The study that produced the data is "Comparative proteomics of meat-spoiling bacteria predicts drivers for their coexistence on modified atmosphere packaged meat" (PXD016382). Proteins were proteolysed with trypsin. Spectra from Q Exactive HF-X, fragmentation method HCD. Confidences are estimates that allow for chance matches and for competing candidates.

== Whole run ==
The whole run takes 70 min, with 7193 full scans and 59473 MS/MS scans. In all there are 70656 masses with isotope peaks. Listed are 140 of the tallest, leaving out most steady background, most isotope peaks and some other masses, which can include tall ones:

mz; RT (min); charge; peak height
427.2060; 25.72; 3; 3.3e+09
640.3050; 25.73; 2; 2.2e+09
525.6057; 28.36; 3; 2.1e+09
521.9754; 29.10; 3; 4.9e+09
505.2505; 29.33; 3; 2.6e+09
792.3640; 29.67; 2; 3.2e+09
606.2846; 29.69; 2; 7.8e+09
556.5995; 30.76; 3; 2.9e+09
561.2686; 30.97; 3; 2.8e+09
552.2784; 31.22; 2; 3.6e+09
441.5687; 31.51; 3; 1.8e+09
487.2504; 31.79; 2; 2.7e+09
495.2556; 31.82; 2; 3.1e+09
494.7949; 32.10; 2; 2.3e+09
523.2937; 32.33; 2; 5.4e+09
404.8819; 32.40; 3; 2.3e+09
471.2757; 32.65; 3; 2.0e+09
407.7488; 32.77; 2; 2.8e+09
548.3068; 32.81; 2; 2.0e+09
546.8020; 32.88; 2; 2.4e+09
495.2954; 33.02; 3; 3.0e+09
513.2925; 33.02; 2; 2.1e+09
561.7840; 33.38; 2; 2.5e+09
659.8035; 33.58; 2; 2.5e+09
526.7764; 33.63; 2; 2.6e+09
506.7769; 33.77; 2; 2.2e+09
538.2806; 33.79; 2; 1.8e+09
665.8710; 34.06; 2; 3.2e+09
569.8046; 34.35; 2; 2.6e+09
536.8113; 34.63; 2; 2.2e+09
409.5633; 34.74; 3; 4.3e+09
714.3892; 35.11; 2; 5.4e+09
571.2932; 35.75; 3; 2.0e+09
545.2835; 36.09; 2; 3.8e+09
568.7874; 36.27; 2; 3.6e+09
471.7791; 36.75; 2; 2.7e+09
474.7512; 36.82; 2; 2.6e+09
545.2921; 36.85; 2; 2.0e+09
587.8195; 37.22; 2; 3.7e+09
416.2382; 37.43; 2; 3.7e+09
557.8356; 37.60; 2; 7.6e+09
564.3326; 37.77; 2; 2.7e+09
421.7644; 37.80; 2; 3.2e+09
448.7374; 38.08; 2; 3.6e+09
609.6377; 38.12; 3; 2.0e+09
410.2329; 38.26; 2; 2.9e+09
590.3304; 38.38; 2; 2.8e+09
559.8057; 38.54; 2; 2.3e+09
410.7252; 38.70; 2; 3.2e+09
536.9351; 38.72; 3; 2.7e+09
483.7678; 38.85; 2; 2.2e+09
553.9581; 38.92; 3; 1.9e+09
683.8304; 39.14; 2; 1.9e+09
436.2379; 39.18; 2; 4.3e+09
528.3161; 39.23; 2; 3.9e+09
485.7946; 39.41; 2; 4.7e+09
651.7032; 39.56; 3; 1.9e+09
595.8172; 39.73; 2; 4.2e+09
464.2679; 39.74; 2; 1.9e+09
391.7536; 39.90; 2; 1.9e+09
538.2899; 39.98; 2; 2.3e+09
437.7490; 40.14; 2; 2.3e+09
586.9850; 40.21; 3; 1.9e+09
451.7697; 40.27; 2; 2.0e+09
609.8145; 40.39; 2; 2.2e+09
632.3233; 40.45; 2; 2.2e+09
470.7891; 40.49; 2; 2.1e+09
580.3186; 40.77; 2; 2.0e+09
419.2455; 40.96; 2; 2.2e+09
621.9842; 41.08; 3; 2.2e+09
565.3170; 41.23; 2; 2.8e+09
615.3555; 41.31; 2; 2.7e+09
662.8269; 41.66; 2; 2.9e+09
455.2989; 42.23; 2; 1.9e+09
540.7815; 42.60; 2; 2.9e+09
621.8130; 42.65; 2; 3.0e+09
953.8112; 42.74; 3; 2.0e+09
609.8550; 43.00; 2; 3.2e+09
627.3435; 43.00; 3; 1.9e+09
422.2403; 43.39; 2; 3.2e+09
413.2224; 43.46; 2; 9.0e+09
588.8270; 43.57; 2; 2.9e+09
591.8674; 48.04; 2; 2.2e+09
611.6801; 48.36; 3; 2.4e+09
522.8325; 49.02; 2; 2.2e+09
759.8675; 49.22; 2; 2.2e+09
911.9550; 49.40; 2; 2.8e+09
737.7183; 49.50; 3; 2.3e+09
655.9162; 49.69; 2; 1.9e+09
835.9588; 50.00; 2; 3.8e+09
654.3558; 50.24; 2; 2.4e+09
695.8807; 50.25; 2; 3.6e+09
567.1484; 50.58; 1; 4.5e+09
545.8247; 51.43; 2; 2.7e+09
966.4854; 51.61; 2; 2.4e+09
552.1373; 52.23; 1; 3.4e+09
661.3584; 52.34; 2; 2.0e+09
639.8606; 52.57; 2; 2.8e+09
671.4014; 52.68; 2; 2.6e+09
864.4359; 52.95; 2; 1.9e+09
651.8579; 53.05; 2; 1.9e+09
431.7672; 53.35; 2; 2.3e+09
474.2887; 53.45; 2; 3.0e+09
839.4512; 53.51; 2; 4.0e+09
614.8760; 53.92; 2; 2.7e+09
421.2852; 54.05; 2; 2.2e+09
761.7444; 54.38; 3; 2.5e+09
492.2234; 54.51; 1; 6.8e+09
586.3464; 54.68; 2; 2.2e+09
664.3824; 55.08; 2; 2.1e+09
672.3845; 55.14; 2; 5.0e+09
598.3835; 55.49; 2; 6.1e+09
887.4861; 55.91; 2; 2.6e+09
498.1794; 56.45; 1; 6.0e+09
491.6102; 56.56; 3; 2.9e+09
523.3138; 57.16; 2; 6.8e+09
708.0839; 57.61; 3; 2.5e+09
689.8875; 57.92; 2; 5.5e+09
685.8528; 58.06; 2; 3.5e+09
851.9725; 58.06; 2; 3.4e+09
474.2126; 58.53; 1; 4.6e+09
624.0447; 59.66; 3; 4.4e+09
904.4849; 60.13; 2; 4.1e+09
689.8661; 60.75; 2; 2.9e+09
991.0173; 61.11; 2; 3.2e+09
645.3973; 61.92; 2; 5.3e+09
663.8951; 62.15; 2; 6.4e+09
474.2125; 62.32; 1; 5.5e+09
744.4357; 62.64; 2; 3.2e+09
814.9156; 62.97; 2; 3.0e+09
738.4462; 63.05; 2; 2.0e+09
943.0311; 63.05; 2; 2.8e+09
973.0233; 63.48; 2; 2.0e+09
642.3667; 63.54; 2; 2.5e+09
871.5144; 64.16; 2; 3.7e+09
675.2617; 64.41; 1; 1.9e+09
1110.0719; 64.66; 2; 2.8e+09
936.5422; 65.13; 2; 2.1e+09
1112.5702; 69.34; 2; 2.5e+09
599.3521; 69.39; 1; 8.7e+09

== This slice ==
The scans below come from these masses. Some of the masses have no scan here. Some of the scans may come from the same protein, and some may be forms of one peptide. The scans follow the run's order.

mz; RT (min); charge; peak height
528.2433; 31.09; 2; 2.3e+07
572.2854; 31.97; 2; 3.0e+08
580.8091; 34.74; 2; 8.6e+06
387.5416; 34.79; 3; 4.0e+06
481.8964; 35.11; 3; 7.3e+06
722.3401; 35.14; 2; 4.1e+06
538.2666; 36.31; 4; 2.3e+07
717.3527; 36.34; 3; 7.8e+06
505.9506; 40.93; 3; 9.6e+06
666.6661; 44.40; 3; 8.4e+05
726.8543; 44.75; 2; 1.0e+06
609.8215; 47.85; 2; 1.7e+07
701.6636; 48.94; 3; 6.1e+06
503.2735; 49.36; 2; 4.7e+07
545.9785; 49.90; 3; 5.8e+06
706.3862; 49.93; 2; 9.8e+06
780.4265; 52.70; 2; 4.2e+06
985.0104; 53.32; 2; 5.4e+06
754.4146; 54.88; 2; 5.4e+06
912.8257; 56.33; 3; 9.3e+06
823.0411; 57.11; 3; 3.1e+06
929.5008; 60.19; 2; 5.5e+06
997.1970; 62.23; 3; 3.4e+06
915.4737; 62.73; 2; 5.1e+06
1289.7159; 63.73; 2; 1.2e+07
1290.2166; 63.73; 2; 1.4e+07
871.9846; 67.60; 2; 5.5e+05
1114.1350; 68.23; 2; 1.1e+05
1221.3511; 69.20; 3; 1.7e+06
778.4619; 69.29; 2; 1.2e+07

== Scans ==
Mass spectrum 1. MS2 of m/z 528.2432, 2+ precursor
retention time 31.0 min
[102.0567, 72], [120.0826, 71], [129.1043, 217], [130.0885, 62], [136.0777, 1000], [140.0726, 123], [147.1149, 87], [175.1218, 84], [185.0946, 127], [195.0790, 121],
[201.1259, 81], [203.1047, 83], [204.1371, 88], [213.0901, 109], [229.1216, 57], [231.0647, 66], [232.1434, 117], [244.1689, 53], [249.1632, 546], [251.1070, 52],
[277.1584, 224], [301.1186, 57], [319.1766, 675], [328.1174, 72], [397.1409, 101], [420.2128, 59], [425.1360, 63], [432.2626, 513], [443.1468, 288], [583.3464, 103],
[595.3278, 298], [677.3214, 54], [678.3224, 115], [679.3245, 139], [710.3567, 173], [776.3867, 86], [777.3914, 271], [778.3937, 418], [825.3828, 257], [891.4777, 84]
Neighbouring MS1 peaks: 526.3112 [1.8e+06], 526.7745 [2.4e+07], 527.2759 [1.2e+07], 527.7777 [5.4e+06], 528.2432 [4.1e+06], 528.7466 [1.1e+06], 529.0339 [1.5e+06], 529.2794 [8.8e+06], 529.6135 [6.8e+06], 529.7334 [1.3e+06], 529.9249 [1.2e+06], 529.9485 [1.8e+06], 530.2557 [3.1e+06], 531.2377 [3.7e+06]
Proposed peptides:
  ETDDYISGR (almost certain, 99%)
Fragment matches: 102.0567 = a1; 136.0777 = immonium Y; 175.1218 = y1; 201.1259 = internal-IS; 203.1047 = a2; 213.0901 = b2-H2O; 231.0647 = internal-DD; 232.1434 = y2; 249.1632 = internal-YI-CO; 277.1584 = internal-YI; 319.1766 = y3; 328.1174 = b3-H2O; 432.2626 = y4; 443.1468 = b4-H2O; 595.3278 = y5; 710.3567 = y6; 825.3828 = y7

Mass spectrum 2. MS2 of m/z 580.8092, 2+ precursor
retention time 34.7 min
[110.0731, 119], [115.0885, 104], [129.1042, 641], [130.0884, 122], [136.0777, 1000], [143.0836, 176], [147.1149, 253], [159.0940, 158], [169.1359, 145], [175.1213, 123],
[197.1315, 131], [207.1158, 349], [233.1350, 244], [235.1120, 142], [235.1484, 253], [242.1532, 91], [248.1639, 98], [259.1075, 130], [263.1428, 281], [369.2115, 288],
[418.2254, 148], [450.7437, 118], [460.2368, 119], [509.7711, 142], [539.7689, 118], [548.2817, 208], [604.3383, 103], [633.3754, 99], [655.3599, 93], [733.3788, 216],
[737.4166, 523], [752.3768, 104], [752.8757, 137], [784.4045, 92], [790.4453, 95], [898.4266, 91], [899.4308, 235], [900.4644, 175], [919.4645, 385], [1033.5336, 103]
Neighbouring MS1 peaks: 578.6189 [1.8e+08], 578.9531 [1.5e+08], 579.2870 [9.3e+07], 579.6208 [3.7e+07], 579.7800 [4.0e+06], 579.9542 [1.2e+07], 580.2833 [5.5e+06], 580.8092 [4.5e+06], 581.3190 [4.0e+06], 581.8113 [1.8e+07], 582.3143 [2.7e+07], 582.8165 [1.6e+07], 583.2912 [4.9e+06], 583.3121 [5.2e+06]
Proposed peptides:
  AAVWEDVKDK (almost certain, 99%)
Fragment matches: 115.0885 = a2; 129.1042 = y1-H2O; 130.0884 = y1-NH3; 143.0836 = b2; 147.1149 = y1; 159.0940 = immonium W; 242.1532 = b3; 460.2368 = y7++; 509.7711 = y8++; 604.3383 = y5; 733.3788 = y6; 919.4645 = y7

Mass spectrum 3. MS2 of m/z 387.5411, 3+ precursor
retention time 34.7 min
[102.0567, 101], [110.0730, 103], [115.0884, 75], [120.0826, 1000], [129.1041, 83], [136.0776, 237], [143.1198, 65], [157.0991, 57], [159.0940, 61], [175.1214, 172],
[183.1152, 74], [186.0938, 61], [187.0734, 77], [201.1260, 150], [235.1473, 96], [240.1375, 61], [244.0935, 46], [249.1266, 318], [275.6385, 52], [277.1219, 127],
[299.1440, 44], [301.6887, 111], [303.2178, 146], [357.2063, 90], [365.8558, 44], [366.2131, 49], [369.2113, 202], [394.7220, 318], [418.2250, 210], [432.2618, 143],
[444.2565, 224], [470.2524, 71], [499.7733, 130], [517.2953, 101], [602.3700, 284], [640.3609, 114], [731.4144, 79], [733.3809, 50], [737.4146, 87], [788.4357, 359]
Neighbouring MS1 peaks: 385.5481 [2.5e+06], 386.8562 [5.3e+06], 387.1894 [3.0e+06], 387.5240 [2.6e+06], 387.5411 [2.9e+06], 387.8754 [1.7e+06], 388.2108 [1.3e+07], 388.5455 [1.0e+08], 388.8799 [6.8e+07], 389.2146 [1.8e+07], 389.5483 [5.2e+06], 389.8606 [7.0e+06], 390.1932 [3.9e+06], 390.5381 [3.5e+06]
Proposed peptides:
  AAVWEDVKDK (about even, 60%)
Fragment matches: 115.0884 = a2; 159.0940 = immonium W; 733.3809 = y6

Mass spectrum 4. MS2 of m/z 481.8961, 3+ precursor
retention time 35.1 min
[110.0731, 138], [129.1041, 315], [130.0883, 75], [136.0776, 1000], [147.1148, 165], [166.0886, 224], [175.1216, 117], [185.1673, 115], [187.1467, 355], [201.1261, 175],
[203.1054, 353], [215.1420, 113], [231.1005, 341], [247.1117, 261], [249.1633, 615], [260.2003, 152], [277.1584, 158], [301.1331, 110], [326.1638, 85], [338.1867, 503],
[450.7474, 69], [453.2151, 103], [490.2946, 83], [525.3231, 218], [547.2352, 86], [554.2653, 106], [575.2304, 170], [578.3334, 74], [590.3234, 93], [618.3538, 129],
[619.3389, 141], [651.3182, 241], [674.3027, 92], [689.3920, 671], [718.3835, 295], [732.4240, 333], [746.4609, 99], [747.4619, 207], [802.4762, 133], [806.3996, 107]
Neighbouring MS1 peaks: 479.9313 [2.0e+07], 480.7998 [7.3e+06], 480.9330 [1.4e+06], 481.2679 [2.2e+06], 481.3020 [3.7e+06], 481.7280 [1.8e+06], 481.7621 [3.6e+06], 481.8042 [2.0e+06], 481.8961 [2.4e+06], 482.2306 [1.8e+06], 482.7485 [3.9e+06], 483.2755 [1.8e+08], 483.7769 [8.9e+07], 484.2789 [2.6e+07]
Proposed peptides:
  EYYHVTPTDYR (almost certain, 99%)
Fragment matches: 110.0731 = immonium H; 136.0776 = immonium Y; 175.1216 = y1; 326.1638 = y5++; 338.1867 = y2; 453.2151 = y3; 554.2653 = y4; 575.2304 = b4-H2O; 651.3182 = y5; 674.3027 = b5-H2O

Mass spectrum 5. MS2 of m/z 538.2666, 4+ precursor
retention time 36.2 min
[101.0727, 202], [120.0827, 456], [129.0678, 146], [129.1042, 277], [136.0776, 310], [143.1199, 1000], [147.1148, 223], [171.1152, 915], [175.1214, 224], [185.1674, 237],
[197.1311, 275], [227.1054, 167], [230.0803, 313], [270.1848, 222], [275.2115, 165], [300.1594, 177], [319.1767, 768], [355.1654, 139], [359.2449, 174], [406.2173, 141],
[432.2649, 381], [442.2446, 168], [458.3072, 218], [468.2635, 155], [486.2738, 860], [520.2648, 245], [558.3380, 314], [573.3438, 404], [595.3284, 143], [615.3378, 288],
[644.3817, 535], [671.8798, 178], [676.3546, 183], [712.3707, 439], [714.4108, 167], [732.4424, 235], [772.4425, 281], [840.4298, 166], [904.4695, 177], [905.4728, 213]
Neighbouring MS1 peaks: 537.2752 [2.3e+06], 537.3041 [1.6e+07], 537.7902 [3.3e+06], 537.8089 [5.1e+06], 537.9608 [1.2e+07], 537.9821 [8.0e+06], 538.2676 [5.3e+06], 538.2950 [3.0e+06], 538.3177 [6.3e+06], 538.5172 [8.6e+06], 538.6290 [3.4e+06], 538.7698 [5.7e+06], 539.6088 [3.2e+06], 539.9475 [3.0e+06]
Relative to scan 1, this peptide measures about 1094.57 Da heavier. Shared peaks include that scan's y1, y3, y4 and y5.
Proposed peptides:
  QIFTNPHEKETDDYISGR (about even, 60%)
Fragment matches: 101.0727 = a1; 120.0827 = immonium F; 136.0776 = immonium Y; 175.1214 = y1; 319.1767 = y3; 432.2649 = y4; 595.3284 = y5

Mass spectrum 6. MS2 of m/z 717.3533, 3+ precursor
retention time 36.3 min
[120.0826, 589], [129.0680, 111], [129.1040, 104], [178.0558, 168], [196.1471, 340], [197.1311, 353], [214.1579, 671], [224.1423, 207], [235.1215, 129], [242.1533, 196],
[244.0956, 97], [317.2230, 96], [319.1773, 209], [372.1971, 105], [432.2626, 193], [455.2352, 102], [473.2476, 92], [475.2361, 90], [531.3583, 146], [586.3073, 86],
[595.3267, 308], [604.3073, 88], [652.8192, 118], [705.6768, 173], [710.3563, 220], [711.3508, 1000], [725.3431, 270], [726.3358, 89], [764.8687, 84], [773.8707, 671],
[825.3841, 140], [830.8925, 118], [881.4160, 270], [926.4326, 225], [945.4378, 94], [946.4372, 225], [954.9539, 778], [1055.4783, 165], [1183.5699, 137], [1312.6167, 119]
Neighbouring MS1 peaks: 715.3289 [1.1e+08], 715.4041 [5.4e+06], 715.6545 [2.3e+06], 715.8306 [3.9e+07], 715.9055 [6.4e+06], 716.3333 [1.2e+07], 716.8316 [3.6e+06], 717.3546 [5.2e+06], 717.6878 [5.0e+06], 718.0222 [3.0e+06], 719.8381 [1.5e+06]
Against scan 1, this peptide measures about 1094.57 Da heavier. The peaks in common include scan 1's y3, y4, y5, y6 and y7.
Proposed peptides:
  QIFTNPHEKETDDYISGR (almost certain, 99%)
Fragment matches: 120.0826 = immonium F; 214.1579 = a2; 224.1423 = b2-H2O; 235.1215 = internal-PH; 242.1533 = b2; 319.1773 = y3; 372.1971 = b3-NH3; 432.2626 = y4; 473.2476 = b4-NH3; 475.2361 = b8-H2O++; 586.3073 = b5-H2O; 595.3267 = y5; 710.3563 = y6; 711.3508 = prec-H2O+++; 725.3431 = y12++; 764.8687 = y13-H2O++; 773.8707 = y13++; 825.3841 = y7; 830.8925 = y14++; 881.4160 = y15++; 926.4326 = y8; 946.4372 = y16-NH3++; 954.9539 = y16++; 1055.4783 = y9; 1183.5699 = y10; 1312.6167 = y11

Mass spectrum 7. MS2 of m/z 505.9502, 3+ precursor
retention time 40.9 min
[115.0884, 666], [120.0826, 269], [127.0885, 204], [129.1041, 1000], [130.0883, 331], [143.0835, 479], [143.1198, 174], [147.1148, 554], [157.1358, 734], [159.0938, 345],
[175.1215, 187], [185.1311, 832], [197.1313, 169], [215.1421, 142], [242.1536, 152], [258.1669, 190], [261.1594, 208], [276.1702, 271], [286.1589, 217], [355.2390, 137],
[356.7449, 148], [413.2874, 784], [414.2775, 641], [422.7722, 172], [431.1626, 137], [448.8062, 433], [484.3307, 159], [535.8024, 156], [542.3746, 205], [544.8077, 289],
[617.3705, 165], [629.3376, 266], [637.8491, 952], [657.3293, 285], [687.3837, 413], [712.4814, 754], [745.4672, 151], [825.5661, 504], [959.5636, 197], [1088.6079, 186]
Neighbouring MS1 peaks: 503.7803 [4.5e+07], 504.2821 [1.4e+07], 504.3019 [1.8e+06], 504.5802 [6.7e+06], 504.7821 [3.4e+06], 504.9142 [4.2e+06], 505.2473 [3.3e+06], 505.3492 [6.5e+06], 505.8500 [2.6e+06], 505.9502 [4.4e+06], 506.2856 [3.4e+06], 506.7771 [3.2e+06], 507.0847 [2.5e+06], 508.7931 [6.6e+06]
Against scan 2, this peptide measures about 355.22 Da heavier. The peaks in common include scan 2's b2, b3 and y1. Moved by the same mass, divided by the ion's charge: scan 2's y5 to 959.5636 (y8 here), y6 to 1088.6079 (y9 here), y7++ to 637.8491 (y10++ here), y8++ to 687.3837 (y11++ here).
Proposed peptides:
  AAVWEDVKDKLNK (almost certain, 99%)
Fragment matches: 115.0884 = a2; 129.1041 = y1-H2O; 130.0883 = y1-NH3; 143.0835 = b2; 147.1148 = y1; 159.0938 = immonium W; 242.1536 = b3; 261.1594 = y2; 422.7722 = y7++; 431.1626 = internal-WED; 484.3307 = y4-H2O; 535.8024 = y9-H2O++; 544.8077 = y9++; 617.3705 = y5; 629.3376 = y10-NH3++; 637.8491 = y10++; 687.3837 = y11++; 745.4672 = y6; 959.5636 = y8; 1088.6079 = y9
Another precursor seems to contribute: LALGIKPGLK (2+, m/z 505.35): 185.1311 = b2; 355.2390 = b4; 414.2775 = y4; 542.3746 = y5; 712.4814 = y7; 825.5661 = y8

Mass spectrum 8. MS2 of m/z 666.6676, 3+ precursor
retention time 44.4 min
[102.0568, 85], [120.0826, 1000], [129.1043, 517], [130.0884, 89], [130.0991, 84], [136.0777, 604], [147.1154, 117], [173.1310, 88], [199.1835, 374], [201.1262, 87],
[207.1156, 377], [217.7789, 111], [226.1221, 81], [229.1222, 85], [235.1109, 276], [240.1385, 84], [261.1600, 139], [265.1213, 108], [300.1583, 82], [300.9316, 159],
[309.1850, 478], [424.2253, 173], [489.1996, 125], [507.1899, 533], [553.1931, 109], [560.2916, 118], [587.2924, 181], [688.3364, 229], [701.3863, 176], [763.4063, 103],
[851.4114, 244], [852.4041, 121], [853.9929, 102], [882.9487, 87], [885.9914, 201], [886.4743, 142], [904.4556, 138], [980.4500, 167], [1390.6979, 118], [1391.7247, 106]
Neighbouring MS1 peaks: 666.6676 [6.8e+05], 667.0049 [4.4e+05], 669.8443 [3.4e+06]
Proposed peptides:
  FSDEKPLSIEYTYYNK via the M+1 peak (almost certain, 99%)
Fragment matches: 102.0568 = immonium E; 120.0826 = immonium F; 129.1043 = y1-H2O; 130.0884 = y1-NH3; 136.0777 = immonium Y; 147.1154 = y1; 173.1310 = internal-LS-CO; 201.1262 = internal-LS; 207.1156 = a2; 235.1109 = b2; 261.1600 = y2; 265.1213 = internal-YT; 424.2253 = y3; 587.2924 = y4; 688.3364 = y5; 851.4114 = y6; 904.4556 = b8; 980.4500 = y7; 1390.6979 = y11

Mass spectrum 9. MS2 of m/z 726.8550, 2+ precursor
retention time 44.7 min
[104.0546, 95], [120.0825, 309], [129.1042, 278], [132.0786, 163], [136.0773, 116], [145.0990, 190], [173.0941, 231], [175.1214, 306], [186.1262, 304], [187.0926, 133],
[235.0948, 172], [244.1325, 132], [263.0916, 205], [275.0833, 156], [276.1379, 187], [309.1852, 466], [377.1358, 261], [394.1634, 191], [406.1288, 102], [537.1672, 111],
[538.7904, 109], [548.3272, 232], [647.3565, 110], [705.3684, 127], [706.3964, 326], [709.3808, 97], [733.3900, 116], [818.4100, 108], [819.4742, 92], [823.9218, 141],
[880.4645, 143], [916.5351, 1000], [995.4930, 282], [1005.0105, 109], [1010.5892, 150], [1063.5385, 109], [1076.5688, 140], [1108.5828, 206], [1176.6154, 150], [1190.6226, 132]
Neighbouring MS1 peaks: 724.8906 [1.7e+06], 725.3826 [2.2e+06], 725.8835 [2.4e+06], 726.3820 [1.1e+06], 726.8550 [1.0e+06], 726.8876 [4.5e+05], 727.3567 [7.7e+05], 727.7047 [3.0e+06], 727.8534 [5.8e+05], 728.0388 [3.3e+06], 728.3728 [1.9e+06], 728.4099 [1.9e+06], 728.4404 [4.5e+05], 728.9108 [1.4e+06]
Proposed peptides:
  MMNC[+57.0215]PIGTPIYR (almost certain, 99%)
Fragment matches: 104.0546 = immonium M; 136.0773 = immonium Y; 175.1214 = y1; 235.0948 = a2; 263.0916 = b2; 377.1358 = b3; 406.1288 = internal-MNC[+57.0215]; 537.1672 = b4; 538.7904 = y9++; 548.3272 = y4; 706.3964 = y6; 819.4742 = y7; 916.5351 = y8; 1076.5688 = y9; 1190.6226 = y10

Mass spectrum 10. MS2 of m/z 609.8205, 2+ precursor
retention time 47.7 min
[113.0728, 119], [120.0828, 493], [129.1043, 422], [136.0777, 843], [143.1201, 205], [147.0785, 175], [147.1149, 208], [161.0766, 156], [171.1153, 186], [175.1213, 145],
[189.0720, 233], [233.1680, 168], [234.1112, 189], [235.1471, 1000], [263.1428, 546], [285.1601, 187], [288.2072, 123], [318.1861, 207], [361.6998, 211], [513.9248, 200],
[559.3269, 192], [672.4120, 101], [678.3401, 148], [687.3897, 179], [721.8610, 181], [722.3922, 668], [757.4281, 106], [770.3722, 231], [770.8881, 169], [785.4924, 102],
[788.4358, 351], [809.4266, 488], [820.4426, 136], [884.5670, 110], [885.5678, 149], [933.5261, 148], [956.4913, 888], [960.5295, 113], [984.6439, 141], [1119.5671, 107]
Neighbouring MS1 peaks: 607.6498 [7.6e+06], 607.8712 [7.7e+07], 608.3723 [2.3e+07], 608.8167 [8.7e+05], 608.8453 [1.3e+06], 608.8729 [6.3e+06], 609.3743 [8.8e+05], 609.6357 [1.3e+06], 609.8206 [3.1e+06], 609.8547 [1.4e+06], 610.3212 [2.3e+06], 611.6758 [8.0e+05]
Proposed peptides:
  VYFSPSYLSR (almost certain, 99%)
Fragment matches: 120.0828 = immonium F; 136.0777 = immonium Y; 175.1213 = y1; 235.1471 = a2; 263.1428 = b2; 361.6998 = y6++; 722.3922 = y6; 809.4266 = y7; 956.4913 = y8; 1119.5671 = y9

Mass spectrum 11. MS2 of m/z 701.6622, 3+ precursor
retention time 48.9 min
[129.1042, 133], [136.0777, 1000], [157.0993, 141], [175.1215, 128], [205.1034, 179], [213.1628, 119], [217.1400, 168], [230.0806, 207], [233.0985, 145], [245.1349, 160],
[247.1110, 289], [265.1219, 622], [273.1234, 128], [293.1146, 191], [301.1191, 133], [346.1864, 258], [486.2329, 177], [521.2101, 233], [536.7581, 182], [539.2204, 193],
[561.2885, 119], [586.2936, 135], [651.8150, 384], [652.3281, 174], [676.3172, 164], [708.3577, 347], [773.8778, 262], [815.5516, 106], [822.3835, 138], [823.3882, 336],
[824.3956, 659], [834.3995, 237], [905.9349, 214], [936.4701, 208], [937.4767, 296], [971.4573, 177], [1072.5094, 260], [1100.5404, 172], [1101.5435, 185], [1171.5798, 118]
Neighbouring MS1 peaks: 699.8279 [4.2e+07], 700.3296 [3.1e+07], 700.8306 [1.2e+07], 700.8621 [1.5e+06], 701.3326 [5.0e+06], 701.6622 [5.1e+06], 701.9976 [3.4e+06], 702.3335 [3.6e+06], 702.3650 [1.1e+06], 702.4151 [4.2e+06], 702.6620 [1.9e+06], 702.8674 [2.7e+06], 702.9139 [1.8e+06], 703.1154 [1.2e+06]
Proposed peptides:
  EYYTMIMVTHNMQQASR (almost certain, 99%)
Fragment matches: 136.0777 = immonium Y; 175.1215 = y1; 205.1034 = internal-TM-CO; 217.1400 = internal-MI-CO; 233.0985 = internal-TM; 245.1349 = internal-MI; 265.1219 = a2; 293.1146 = b2; 346.1864 = internal-TMI; 486.2329 = y8++; 536.7581 = y9++; 539.2204 = b4-H2O; 586.2936 = y10++; 651.8150 = y11++; 708.3577 = y12++; 773.8778 = y13++; 824.3956 = y14++; 834.3995 = y7; 905.9349 = y15++; 971.4573 = y8; 1072.5094 = y9; 1171.5798 = y10

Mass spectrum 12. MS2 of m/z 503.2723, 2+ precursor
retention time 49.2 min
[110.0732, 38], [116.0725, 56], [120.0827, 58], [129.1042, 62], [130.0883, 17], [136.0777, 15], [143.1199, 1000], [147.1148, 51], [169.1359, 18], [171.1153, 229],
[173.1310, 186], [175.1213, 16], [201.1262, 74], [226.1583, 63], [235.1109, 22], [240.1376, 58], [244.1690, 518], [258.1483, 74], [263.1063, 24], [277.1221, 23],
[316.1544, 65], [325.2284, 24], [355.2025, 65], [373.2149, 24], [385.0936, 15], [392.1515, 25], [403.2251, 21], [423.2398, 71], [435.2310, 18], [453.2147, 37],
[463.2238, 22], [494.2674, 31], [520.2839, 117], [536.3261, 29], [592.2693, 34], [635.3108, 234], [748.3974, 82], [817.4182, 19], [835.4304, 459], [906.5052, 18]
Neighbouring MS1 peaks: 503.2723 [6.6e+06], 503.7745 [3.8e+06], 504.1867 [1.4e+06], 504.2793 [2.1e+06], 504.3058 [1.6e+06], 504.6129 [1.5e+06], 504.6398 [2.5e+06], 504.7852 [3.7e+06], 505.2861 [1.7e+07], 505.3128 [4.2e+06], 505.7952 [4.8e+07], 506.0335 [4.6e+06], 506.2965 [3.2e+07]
Proposed peptides:
  GISLDFEPK (almost certain, 99%)
Fragment matches: 120.0827 = immonium F; 129.1042 = y1-H2O; 130.0883 = y1-NH3; 143.1199 = a2; 147.1148 = y1; 171.1153 = b2; 173.1310 = internal-IS-CO; 201.1262 = internal-IS; 226.1583 = y2-H2O; 235.1109 = internal-DF-CO; 240.1376 = b3-H2O; 244.1690 = y2; 258.1483 = b3; 263.1063 = internal-DF; 277.1221 = internal-FE; 316.1544 = internal-SLD; 355.2025 = y3-H2O; 373.2149 = y3; 392.1515 = internal-DFE; 463.2238 = internal-SLDF; 494.2674 = prec-H2O++; 520.2839 = y4; 635.3108 = y5; 748.3974 = y6; 817.4182 = y7-H2O; 835.4304 = y7

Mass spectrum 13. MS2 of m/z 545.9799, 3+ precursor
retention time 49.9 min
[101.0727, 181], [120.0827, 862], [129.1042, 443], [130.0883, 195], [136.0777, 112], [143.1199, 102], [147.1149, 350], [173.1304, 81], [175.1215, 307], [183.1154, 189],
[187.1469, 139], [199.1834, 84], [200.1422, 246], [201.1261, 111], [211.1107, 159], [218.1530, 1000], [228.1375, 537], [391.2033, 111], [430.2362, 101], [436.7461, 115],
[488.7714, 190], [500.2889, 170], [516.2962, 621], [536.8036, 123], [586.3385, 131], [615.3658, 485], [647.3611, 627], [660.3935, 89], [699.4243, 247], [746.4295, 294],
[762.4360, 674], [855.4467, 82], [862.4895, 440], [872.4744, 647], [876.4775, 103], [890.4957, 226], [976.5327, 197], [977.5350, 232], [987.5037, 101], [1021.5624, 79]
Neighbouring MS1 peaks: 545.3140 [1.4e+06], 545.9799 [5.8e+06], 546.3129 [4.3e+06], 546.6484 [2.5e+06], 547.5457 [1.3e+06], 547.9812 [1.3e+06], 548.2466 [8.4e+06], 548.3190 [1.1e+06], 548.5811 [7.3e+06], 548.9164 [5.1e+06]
Proposed peptides:
  KGTGVGFVQFVNQVR (almost certain, 99%)
Fragment matches: 101.0727 = immonium Q; 120.0827 = immonium F; 175.1215 = y1; 500.2889 = b6; 516.2962 = y4; 615.3658 = y5; 647.3611 = b7; 746.4295 = b8; 762.4360 = y6; 890.4957 = y7; 1021.5624 = b10

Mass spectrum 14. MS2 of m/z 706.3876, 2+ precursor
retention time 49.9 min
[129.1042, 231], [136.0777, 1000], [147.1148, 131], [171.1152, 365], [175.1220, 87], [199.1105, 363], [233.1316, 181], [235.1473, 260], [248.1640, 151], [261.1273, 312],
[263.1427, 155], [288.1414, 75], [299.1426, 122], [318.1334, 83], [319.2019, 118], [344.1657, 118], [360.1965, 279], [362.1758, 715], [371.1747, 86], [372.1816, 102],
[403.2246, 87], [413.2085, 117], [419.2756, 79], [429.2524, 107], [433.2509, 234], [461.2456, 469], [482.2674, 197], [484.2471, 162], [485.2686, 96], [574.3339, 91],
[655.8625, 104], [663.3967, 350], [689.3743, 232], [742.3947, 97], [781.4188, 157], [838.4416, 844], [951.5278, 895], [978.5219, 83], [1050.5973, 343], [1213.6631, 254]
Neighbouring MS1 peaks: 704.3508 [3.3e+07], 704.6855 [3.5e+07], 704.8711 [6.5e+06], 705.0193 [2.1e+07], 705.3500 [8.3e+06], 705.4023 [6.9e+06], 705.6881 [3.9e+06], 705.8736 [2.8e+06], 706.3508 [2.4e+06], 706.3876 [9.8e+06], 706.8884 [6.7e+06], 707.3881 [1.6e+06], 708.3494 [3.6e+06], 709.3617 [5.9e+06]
Proposed peptides:
  TPYVIGGLEYATK (almost certain, 99%)
Fragment matches: 129.1042 = y1-H2O; 136.0777 = immonium Y; 147.1148 = y1; 171.1152 = a2; 199.1105 = b2; 233.1316 = internal-PY-CO; 235.1473 = internal-YV-CO; 248.1640 = y2; 261.1273 = internal-PY; 263.1427 = internal-YV; 319.2019 = y3; 344.1657 = b3-H2O; 360.1965 = internal-PYV; 362.1758 = b3; 433.2509 = a4; 461.2456 = b4; 482.2674 = y4; 574.3339 = b5; 655.8625 = y12++; 781.4188 = y7; 838.4416 = y8; 951.5278 = y9; 1050.5973 = y10; 1213.6631 = y11

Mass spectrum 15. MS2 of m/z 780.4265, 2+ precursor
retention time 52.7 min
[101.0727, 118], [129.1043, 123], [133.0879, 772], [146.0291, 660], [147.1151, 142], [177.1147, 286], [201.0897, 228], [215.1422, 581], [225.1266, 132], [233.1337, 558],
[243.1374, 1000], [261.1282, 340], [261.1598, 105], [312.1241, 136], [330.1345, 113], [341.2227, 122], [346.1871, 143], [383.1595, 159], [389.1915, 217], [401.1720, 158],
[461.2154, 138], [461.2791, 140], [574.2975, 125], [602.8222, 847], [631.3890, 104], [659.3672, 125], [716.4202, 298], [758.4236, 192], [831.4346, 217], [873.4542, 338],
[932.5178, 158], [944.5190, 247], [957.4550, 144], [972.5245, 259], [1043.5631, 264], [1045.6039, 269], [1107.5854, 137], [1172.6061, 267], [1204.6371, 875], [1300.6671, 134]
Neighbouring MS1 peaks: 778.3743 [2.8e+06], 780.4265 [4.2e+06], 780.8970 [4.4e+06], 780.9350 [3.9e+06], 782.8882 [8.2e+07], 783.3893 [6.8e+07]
Proposed peptides:
  EIIPYLNQEIAEK (highly likely, 90%)
Fragment matches: 101.0727 = immonium Q; 129.1043 = y1-H2O; 147.1151 = y1; 215.1422 = a2; 225.1266 = b2-H2O; 243.1374 = b2; 602.8222 = y10++; 659.3672 = y11++; 831.4346 = y7; 944.5190 = y8; 1107.5854 = y9; 1204.6371 = y10
Another precursor seems to contribute: EAEAILDSVGITVNK (2+, m/z 779.93): 201.0897 = b2; 261.1598 = y2; 330.1345 = b3; 401.1720 = b4; 461.2791 = y4; 631.3890 = y6; 932.5178 = y9; 1045.6039 = y10

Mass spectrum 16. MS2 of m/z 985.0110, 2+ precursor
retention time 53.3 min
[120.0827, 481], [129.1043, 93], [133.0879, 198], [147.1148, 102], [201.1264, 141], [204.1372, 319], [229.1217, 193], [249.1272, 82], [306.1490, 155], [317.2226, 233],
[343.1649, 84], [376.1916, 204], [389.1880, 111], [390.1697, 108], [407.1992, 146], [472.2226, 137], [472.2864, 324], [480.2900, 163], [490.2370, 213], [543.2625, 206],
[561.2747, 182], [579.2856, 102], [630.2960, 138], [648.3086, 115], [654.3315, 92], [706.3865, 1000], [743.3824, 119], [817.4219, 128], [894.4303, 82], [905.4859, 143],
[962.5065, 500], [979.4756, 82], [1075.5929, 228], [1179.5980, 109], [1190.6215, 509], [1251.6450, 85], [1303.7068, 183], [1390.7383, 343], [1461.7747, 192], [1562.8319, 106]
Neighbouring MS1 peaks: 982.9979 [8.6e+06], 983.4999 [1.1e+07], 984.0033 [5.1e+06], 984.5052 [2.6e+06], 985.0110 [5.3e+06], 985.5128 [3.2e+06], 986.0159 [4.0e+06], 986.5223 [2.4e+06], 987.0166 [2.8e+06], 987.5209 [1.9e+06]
Proposed peptides:
  SAFTTASIDLGAQPEYLGK (more likely than not, 75%)
Fragment matches: 120.0827 = immonium F; 129.1043 = y1-H2O; 147.1148 = y1; 201.1264 = internal-SI; 204.1372 = y2; 229.1217 = internal-ID; 249.1272 = internal-FT; 306.1490 = b3; 317.2226 = y3; 389.1880 = b4-H2O; 390.1697 = internal-PEY; 407.1992 = b4; 480.2900 = y4; 490.2370 = b5-H2O; 561.2747 = b6-H2O; 579.2856 = b6; 648.3086 = b7-H2O; 706.3865 = y6; 817.4219 = y7-NH3; 894.4303 = b9; 905.4859 = y8; 962.5065 = y9; 1075.5929 = y10; 1190.6215 = y11; 1303.7068 = y12; 1390.7383 = y13; 1461.7747 = y14; 1562.8319 = y15

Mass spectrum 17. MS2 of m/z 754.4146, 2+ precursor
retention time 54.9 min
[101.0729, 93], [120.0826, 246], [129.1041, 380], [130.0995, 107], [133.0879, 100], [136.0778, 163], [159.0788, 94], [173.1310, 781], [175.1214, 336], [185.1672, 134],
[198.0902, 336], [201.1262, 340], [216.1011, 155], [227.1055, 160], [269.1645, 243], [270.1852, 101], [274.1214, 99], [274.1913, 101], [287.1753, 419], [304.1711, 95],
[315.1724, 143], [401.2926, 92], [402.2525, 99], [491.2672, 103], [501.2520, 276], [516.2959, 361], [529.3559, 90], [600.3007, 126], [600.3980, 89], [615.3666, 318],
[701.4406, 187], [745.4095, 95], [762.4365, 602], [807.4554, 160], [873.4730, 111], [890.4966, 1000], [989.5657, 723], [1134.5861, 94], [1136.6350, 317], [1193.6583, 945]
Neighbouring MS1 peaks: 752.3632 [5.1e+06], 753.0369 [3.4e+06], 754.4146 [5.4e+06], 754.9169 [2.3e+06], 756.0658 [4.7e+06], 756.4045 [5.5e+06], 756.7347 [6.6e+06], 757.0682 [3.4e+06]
Against scan 13, the neutral mass is about 128.10 Da lighter. Shared peaks include that scan's y1, y4, y5, y6 and y7.
Proposed peptides:
  GTGVGFVQFVNQVR (almost certain, 99%)
Fragment matches: 101.0729 = immonium Q; 120.0826 = immonium F; 159.0788 = b2; 175.1214 = y1; 198.0902 = b3-H2O; 216.1011 = b3; 274.1913 = y2; 287.1753 = a4; 304.1711 = internal-VGF; 315.1724 = b4; 402.2525 = y3; 501.2520 = b6-H2O; 516.2959 = y4; 615.3666 = y5; 745.4095 = prec-H2O++; 762.4365 = y6; 873.4730 = y7-NH3; 890.4966 = y7; 989.5657 = y8; 1136.6350 = y9; 1193.6583 = y10

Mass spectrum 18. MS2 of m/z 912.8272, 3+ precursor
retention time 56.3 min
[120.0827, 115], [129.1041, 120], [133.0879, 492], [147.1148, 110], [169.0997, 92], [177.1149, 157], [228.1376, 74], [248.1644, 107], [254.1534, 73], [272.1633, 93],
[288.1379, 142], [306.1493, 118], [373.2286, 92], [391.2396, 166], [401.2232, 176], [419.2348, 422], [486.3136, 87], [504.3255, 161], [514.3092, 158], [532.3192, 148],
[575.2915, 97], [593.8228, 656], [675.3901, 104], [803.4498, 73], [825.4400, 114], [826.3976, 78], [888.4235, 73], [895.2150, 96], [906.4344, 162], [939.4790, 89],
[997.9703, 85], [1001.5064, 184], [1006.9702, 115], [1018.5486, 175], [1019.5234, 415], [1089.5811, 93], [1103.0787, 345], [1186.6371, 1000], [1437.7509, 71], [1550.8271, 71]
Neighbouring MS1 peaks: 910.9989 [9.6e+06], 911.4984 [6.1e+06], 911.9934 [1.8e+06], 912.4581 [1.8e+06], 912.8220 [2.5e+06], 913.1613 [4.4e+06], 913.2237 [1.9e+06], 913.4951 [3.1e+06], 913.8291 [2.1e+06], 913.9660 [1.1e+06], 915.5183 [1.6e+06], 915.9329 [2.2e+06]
Proposed peptides:
  IGTFLPFSDKTETIPASQQWQITK (highly likely, 90%)
Fragment matches: 120.0827 = immonium F; 129.1041 = y1-H2O; 147.1148 = y1; 169.0997 = internal-PA; 248.1644 = y2; 254.1534 = b3-H2O; 272.1633 = b3; 288.1379 = internal-GTF-H2O; 306.1493 = internal-GTF; 391.2396 = a4; 401.2232 = b4-H2O; 419.2348 = b4; 504.3255 = a5; 514.3092 = b5-H2O; 532.3192 = b5; 575.2915 = internal-PFSDK; 593.8228 = y10++; 675.3901 = y5; 803.4498 = y6; 1001.5064 = y8-NH3; 1018.5486 = y8; 1089.5811 = y9; 1103.0787 = y19++; 1186.6371 = y10; 1437.7509 = b13; 1550.8271 = b14

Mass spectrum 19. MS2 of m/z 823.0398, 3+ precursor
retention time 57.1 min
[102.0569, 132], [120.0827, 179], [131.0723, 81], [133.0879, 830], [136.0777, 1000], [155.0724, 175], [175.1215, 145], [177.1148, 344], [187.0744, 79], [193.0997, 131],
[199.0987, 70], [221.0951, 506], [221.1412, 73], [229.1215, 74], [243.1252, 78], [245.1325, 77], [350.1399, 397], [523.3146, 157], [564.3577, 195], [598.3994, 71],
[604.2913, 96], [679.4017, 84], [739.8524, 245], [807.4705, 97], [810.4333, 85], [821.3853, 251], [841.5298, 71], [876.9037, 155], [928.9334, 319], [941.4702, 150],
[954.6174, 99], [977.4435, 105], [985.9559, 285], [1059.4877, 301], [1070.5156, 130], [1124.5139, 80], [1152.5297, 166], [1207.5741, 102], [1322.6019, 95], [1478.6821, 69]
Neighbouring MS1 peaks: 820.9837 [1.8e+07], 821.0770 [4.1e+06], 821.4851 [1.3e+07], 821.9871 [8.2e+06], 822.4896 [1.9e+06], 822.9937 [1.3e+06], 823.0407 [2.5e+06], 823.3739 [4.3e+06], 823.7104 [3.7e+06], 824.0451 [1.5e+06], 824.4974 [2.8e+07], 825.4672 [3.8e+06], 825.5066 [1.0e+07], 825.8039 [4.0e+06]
Proposed peptides:
  YGEFNSQYGVDHEMMDYILR (almost certain, 99%)
Fragment matches: 102.0569 = immonium E; 120.0827 = immonium F; 136.0777 = immonium Y; 175.1215 = y1; 187.0744 = internal-GE; 193.0997 = a2; 221.0951 = b2; 350.1399 = b3; 564.3577 = y4; 604.2913 = y9++; 739.8524 = y12++; 810.4333 = y6; 821.3853 = y13++; 876.9037 = y14-NH3++; 928.9334 = y15++; 941.4702 = y7; 977.4435 = y16-NH3++; 985.9559 = y16++; 1059.4877 = y17++; 1070.5156 = y8; 1152.5297 = y19++; 1207.5741 = y9; 1322.6019 = y10

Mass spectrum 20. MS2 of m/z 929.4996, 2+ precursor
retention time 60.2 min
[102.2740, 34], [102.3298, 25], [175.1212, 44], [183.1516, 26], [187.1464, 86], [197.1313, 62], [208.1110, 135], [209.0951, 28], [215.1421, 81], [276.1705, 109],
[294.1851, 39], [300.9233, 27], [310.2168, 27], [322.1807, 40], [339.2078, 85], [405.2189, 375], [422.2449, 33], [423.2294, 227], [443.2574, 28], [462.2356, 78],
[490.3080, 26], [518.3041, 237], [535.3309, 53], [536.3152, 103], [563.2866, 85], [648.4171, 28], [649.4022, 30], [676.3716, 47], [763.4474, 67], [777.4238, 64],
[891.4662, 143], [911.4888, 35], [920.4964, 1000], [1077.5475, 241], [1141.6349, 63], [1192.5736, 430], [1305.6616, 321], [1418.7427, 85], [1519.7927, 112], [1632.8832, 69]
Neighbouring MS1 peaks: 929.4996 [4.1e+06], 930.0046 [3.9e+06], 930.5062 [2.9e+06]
Proposed peptides:
  QPITLIDWNTLTGETR (almost certain, 99%)
Fragment matches: 175.1212 = y1; 187.1464 = internal-IT-CO; 197.1313 = internal-IT-H2O; 208.1110 = b2-H2O; 209.0951 = b2-NH3; 215.1421 = internal-IT; 276.1705 = y2; 322.1807 = b3-NH3; 339.2078 = b3; 405.2189 = y3; 422.2449 = b4-H2O; 423.2294 = b4-NH3; 443.2574 = internal-TLID; 462.2356 = y4; 535.3309 = b5-H2O; 536.3152 = b5-NH3; 563.2866 = y5; 648.4171 = b6-H2O; 649.4022 = b6-NH3; 676.3716 = y6; 763.4474 = b7-H2O; 777.4238 = y7; 891.4662 = y8; 920.4964 = prec-H2O++; 1077.5475 = y9; 1192.5736 = y10; 1305.6616 = y11; 1418.7427 = y12; 1519.7927 = y13; 1632.8832 = y14

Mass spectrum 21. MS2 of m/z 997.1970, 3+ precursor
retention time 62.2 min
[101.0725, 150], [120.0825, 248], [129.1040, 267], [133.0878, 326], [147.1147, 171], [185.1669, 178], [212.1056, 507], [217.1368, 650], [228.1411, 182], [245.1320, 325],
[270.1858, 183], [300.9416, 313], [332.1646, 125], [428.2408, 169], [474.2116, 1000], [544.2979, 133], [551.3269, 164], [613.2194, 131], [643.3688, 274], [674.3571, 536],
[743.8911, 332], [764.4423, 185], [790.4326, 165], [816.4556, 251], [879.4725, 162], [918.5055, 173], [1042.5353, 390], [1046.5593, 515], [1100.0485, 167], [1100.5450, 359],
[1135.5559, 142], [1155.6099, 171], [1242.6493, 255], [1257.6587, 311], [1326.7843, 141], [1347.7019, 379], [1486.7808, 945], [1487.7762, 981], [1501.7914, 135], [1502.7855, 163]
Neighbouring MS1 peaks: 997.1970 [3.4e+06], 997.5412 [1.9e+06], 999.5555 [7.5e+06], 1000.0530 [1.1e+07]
Proposed peptides:
  KQVGMVFQQPNPFPFSIYDNVAYGLK via the M+2 peak (almost certain, 99%)
Fragment matches: 101.0725 = immonium Q; 120.0825 = immonium F; 129.1040 = y1-H2O; 147.1147 = y1; 332.1646 = internal-PFS; 544.2979 = b5; 551.3269 = y5; 643.3688 = b6; 743.8911 = y13++; 764.4423 = y7; 790.4326 = b7; 879.4725 = y8; 918.5055 = b8; 1042.5353 = y9; 1046.5593 = b9; 1155.6099 = y10; 1242.6493 = y11; 1257.6587 = b11; 1486.7808 = y13; 1487.7762 = y13 isotope; 1501.7914 = b13; 1502.7855 = b13 isotope

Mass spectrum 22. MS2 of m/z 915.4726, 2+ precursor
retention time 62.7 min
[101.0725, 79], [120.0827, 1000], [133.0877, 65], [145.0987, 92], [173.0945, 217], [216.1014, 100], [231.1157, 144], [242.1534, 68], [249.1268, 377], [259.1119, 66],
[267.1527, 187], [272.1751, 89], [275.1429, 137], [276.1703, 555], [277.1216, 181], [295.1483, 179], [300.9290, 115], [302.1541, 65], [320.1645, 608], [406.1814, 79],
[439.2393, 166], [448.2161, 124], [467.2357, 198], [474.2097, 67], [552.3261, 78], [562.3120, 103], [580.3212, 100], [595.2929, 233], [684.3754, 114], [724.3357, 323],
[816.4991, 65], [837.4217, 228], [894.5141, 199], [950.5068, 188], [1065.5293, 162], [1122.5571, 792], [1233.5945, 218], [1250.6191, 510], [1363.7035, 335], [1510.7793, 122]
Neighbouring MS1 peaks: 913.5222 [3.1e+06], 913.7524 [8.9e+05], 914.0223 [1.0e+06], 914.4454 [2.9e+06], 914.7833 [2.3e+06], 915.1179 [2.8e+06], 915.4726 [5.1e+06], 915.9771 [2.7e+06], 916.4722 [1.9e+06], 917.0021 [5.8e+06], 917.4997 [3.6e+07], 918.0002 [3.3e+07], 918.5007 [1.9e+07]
Proposed peptides:
  TAFFLQGDLIEFGDTR (almost certain, 99%)
Fragment matches: 101.0725 = immonium Q; 120.0827 = immonium F; 145.0987 = a2; 173.0945 = b2; 242.1534 = internal-LQ; 249.1268 = internal-EF-CO; 259.1119 = internal-EF-H2O; 267.1527 = internal-FF-CO; 276.1703 = y2; 277.1216 = internal-EF; 295.1483 = internal-FF; 302.1541 = b3-H2O; 320.1645 = b3; 439.2393 = a4; 448.2161 = y4; 467.2357 = b4; 552.3261 = a5; 562.3120 = b5-H2O; 580.3212 = b5; 595.2929 = y5; 724.3357 = y6; 837.4217 = y7; 950.5068 = y8; 1065.5293 = y9; 1122.5571 = y10; 1233.5945 = y11-NH3; 1250.6191 = y11; 1363.7035 = y12; 1510.7793 = y13

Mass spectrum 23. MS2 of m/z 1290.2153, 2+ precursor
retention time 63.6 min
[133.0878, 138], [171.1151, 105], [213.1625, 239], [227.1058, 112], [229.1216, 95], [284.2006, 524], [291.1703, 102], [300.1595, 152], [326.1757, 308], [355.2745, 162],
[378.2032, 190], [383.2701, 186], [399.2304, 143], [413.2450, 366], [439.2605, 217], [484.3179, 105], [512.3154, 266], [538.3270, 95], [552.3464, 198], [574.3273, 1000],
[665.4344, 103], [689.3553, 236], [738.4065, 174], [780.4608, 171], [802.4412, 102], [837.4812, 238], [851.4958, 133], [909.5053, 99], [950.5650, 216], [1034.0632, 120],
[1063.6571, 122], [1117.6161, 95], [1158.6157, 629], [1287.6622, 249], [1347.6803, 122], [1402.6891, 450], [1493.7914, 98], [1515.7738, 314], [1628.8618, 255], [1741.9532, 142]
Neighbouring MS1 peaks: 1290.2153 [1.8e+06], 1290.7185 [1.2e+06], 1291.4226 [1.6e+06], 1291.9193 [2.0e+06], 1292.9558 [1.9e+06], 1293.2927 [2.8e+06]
Proposed peptides:
  VLAVEPEVILLDEPTSALDPVSSGK via the M+1 peak (almost certain, 99%)
Fragment matches: 171.1151 = internal-AV; 213.1625 = b2; 227.1058 = internal-EP; 229.1216 = internal-VE; 284.2006 = b3; 291.1703 = y3; 300.1595 = internal-AVE; 326.1757 = internal-VEP; 355.2745 = a4; 378.2032 = y4; 383.2701 = b4; 413.2450 = internal-LAVE; 439.2605 = internal-PEVI; 484.3179 = a5; 512.3154 = b5; 552.3464 = internal-PEVIL; 574.3273 = y6; 665.4344 = internal-PEVILL; 689.3553 = y7; 738.4065 = b7; 802.4412 = y8; 837.4812 = b8; 950.5650 = b9; 1034.0632 = y20++; 1063.6571 = b10; 1158.6157 = y12; 1287.6622 = y13; 1402.6891 = y14; 1515.7738 = y15; 1628.8618 = y16; 1741.9532 = y17

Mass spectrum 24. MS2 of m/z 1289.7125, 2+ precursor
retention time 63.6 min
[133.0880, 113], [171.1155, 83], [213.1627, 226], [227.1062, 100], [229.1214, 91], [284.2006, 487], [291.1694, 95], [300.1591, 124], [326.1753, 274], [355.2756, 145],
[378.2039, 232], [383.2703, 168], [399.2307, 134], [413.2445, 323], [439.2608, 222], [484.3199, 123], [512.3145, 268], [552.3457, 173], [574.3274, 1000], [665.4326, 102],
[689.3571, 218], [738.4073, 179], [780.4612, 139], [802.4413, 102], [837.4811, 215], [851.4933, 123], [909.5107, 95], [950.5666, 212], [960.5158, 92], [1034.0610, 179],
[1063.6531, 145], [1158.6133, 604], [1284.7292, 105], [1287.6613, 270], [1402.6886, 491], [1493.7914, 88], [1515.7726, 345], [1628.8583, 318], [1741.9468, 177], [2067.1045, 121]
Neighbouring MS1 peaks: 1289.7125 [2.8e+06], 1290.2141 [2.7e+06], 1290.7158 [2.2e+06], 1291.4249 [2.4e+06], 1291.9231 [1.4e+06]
Proposed peptides:
  VLAVEPEVILLDEPTSALDPVSSGK (almost certain, 99%)
Fragment matches: 171.1155 = internal-AV; 213.1627 = b2; 227.1062 = internal-EP; 229.1214 = internal-VE; 284.2006 = b3; 291.1694 = y3; 300.1591 = internal-AVE; 326.1753 = internal-VEP; 355.2756 = a4; 378.2039 = y4; 383.2703 = b4; 413.2445 = internal-LAVE; 439.2608 = internal-PEVI; 484.3199 = a5; 512.3145 = b5; 552.3457 = internal-PEVIL; 574.3274 = y6; 665.4326 = internal-PEVILL; 689.3571 = y7; 738.4073 = b7; 802.4413 = y8; 837.4811 = b8; 950.5666 = b9; 960.5158 = y10; 1034.0610 = y20++; 1063.6531 = b10; 1158.6133 = y12; 1287.6613 = y13; 1402.6886 = y14; 1515.7726 = y15; 1628.8583 = y16; 1741.9468 = y17; 2067.1045 = y20

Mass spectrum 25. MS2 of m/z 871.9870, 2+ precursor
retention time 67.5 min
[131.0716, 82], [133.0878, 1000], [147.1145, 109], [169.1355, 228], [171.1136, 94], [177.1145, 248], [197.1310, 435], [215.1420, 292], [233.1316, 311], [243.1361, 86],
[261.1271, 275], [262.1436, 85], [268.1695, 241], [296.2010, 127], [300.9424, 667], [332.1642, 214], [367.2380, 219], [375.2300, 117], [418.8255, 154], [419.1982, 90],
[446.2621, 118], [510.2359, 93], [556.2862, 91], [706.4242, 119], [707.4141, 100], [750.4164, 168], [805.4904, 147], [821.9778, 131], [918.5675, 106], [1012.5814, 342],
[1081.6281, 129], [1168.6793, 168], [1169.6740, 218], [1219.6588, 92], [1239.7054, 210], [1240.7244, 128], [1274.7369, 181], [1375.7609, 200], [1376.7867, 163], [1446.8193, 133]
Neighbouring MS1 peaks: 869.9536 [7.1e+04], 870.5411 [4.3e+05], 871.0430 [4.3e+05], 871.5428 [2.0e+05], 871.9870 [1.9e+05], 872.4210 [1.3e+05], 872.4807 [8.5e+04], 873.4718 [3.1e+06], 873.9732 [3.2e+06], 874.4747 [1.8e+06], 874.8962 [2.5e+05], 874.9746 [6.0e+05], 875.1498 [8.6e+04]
Proposed peptides:
  ELPYASYIVFIGELK via the M+1 peak (almost certain, 99%)
Fragment matches: 147.1145 = y1; 215.1420 = a2; 243.1361 = b2; 332.1642 = internal-PYA; 419.1982 = internal-PYAS; 446.2621 = y4; 556.2862 = b5-H2O; 706.4242 = y6; 750.4164 = y13++; 805.4904 = y7; 918.5675 = y8; 1081.6281 = y9; 1168.6793 = y10; 1169.6740 = y10 isotope; 1239.7054 = y11

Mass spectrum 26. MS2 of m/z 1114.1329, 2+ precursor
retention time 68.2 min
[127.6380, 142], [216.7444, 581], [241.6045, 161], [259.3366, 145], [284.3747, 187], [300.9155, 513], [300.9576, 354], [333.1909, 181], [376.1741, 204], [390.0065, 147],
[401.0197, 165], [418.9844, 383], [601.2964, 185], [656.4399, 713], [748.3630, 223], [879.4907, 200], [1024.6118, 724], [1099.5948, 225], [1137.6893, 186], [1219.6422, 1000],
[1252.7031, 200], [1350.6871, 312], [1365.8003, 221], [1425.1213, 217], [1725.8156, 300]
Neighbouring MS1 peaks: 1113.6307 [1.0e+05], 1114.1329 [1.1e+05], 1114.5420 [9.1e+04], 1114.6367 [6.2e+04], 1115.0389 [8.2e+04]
Proposed peptides:
  LTADEAFLLDLPVGDPSLIVK via the M+1 peak (highly likely, 90%)
Fragment matches: 656.4399 = y6; 748.3630 = b7; 1024.6118 = y10; 1137.6893 = y11; 1252.7031 = y12; 1365.8003 = y13

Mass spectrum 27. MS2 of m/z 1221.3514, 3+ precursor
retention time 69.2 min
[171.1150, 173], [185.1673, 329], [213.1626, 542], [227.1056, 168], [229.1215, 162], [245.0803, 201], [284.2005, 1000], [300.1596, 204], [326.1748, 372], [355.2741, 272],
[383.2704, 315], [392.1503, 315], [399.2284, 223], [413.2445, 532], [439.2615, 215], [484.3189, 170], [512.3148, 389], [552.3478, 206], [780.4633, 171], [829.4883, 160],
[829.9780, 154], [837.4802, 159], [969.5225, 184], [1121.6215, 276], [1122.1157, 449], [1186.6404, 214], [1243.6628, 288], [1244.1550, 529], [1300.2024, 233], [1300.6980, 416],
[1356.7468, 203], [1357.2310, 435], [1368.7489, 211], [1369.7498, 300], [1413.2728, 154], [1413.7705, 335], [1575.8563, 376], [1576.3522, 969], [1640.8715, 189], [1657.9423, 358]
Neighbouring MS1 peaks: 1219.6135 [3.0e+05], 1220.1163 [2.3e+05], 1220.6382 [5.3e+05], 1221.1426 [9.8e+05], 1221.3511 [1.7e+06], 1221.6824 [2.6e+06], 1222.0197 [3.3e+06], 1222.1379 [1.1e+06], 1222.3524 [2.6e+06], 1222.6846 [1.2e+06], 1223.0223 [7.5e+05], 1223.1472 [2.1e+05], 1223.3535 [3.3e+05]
Relative to scan 24, this peptide measures about 1083.62 Da heavier. Shared peaks include that scan's b2, b3, b4, b5 and b8. Moved by the same mass, divided by the ion's charge: that scan's y6 to 1657.9423 (y15 here), y20++ to 1575.8563 (y29++ here).
Proposed peptides:
  VLAVEPEVILLDEPTSALDPVSSGKIENMLLELK (highly likely, 90%)
Fragment matches: 185.1673 = a2; 213.1626 = b2; 284.2005 = b3; 300.1596 = internal-AVE; 326.1748 = internal-VEP; 355.2741 = a4; 383.2704 = b4; 413.2445 = internal-LAVE; 439.2615 = internal-PEVI; 484.3189 = y4-H2O; 512.3148 = b5; 552.3478 = internal-PEVIL; 829.4883 = y15++; 837.4802 = b8; 1121.6215 = y21++; 1122.1157 = y21++ isotope; 1243.6628 = y23++; 1244.1550 = y23++ isotope; 1300.2024 = y24++; 1300.6980 = y24++ isotope; 1356.7468 = y25++; 1413.2728 = y26++; 1413.7705 = y26++ isotope; 1575.8563 = y29++; 1576.3522 = y29++ isotope; 1657.9423 = y15

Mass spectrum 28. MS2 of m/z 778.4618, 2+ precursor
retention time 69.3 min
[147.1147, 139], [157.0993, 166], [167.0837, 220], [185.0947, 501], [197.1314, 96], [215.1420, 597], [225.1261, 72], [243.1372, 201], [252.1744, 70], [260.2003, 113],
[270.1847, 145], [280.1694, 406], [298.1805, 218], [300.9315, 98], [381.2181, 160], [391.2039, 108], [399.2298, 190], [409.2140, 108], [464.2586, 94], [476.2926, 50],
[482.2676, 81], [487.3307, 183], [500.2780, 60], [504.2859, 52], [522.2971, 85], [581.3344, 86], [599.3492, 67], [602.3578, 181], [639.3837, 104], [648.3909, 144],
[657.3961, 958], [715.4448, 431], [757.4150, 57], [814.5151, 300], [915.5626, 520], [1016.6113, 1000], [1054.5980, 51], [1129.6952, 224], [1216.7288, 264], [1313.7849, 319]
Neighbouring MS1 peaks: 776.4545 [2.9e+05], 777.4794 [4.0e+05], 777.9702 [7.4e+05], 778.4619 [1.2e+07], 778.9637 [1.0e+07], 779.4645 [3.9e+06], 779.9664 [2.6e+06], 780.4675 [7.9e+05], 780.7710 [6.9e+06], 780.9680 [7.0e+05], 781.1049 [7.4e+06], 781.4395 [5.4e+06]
Proposed peptides:
  ELPSITTVIDNIIK (almost certain, 99%)
Fragment matches: 147.1147 = y1; 157.0993 = internal-PS-CO; 167.0837 = internal-PS-H2O; 185.0947 = internal-PS; 215.1420 = a2; 225.1261 = b2-H2O; 243.1372 = b2; 260.2003 = y2; 280.1694 = internal-LPS-H2O; 298.1805 = internal-LPS; 399.2298 = internal-PSIT; 409.2140 = b4-H2O; 487.3307 = y4; 500.2780 = internal-PSITT; 522.2971 = b5-H2O; 599.3492 = internal-PSITTV; 602.3578 = y5; 648.3909 = y12-H2O++; 657.3961 = y12++; 715.4448 = y6; 814.5151 = y7; 915.5626 = y8; 1016.6113 = y9; 1129.6952 = y10; 1216.7288 = y11; 1313.7849 = y12

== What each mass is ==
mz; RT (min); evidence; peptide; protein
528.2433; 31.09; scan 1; ETDDYISGR; pstB
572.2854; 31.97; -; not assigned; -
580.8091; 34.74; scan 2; AAVWEDVKDK; pstB
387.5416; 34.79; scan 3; AAVWEDVKDK (uncertain); pstB, if the peptide is right
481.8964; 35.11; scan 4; EYYHVTPTDYR; HTH araC/xylS-type domain-containing protein (A0A7Z8D2A5)
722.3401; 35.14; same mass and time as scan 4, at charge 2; EYYHVTPTDYR; HTH araC/xylS-type domain-containing protein (A0A7Z8D2A5)
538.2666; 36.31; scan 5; QIFTNPHEKETDDYISGR (uncertain); pstB, if the peptide is right
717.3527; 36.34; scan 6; QIFTNPHEKETDDYISGR; pstB
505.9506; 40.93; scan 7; AAVWEDVKDKLNK; pstB
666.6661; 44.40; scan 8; FSDEKPLSIEYTYYNK via the M+1 peak; GntR family transcriptional regulator (A0A2R7ZR47)
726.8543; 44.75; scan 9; MMNC[+57.0215]PIGTPIYR; GntR family transcriptional regulator (A0A2R7ZR47)
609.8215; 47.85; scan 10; VYFSPSYLSR; HTH araC/xylS-type domain-containing protein (A0A7Z8D2A5)
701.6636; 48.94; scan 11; EYYTMIMVTHNMQQASR; pstB
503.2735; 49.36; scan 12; GISLDFEPK; pstB
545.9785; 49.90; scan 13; KGTGVGFVQFVNQVR; HTH araC/xylS-type domain-containing protein (A0A7Z8D2A5)
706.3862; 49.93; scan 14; TPYVIGGLEYATK; murQ
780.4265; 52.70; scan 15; EIIPYLNQEIAEK; GntR family transcriptional regulator (A0A2R7ZR47)
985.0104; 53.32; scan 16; SAFTTASIDLGAQPEYLGK (uncertain); -
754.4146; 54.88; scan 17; GTGVGFVQFVNQVR; HTH araC/xylS-type domain-containing protein (A0A7Z8D2A5)
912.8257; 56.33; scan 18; IGTFLPFSDKTETIPASQQWQITK; HTH araC/xylS-type domain-containing protein (A0A7Z8D2A5)
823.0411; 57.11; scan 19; YGEFNSQYGVDHEMMDYILR; HTH araC/xylS-type domain-containing protein (A0A7Z8D2A5)
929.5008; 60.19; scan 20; QPITLIDWNTLTGETR; HTH araC/xylS-type domain-containing protein (A0A7Z8D2A5)
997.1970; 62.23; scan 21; KQVGMVFQQPNPFPFSIYDNVAYGLK via the M+2 peak; pstB
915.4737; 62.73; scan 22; TAFFLQGDLIEFGDTR; pstB
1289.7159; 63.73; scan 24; VLAVEPEVILLDEPTSALDPVSSGK; pstB
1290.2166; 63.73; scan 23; VLAVEPEVILLDEPTSALDPVSSGK via the M+1 peak; pstB
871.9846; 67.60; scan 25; ELPYASYIVFIGELK via the M+1 peak; HTH araC/xylS-type domain-containing protein (A0A7Z8D2A5)
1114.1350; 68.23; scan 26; LTADEAFLLDLPVGDPSLIVK via the M+1 peak; GntR family transcriptional regulator (A0A2R7ZR47)
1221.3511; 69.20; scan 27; VLAVEPEVILLDEPTSALDPVSSGKIENMLLELK; pstB
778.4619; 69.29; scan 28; ELPSITTVIDNIIK; murQ

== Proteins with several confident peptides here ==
- Scans 1, 2, 6, 7, 11, 12, 21, 22, 23, 24 and 27: 10 peptides of Phosphate ABC transporter ATP-binding protein (pstB, A0A2R7ZY39). These scans cover residues 25-33, 88-113, 134-146, 164-214 and 219-252 of its 254 residues. Scans 3 and 5 may belong here too.
- Scans 4, 10, 13, 17, 18, 19, 20 and 25: 8 peptides of HTH araC/xylS-type domain-containing protein (CKN69_03295, A0A7Z8D2A5). These scans cover residues 189-198, 202-216, 252-262, 325-339, 482-505, 557-572 and 721-740 of its 779 residues.
- Scans 8, 9, 15 and 26: 4 peptides of GntR family transcriptional regulator (CKN69_03275, A0A2R7ZR47). These scans cover residues 111-122, 128-156 and 182-202 of its 234 residues.
- Scans 14 and 28: 2 peptides of N-acetylmuramic acid 6-phosphate etherase (murQ, A0A2R8A2Z4). These scans cover residues 44-57 and 144-156 of its 295 residues.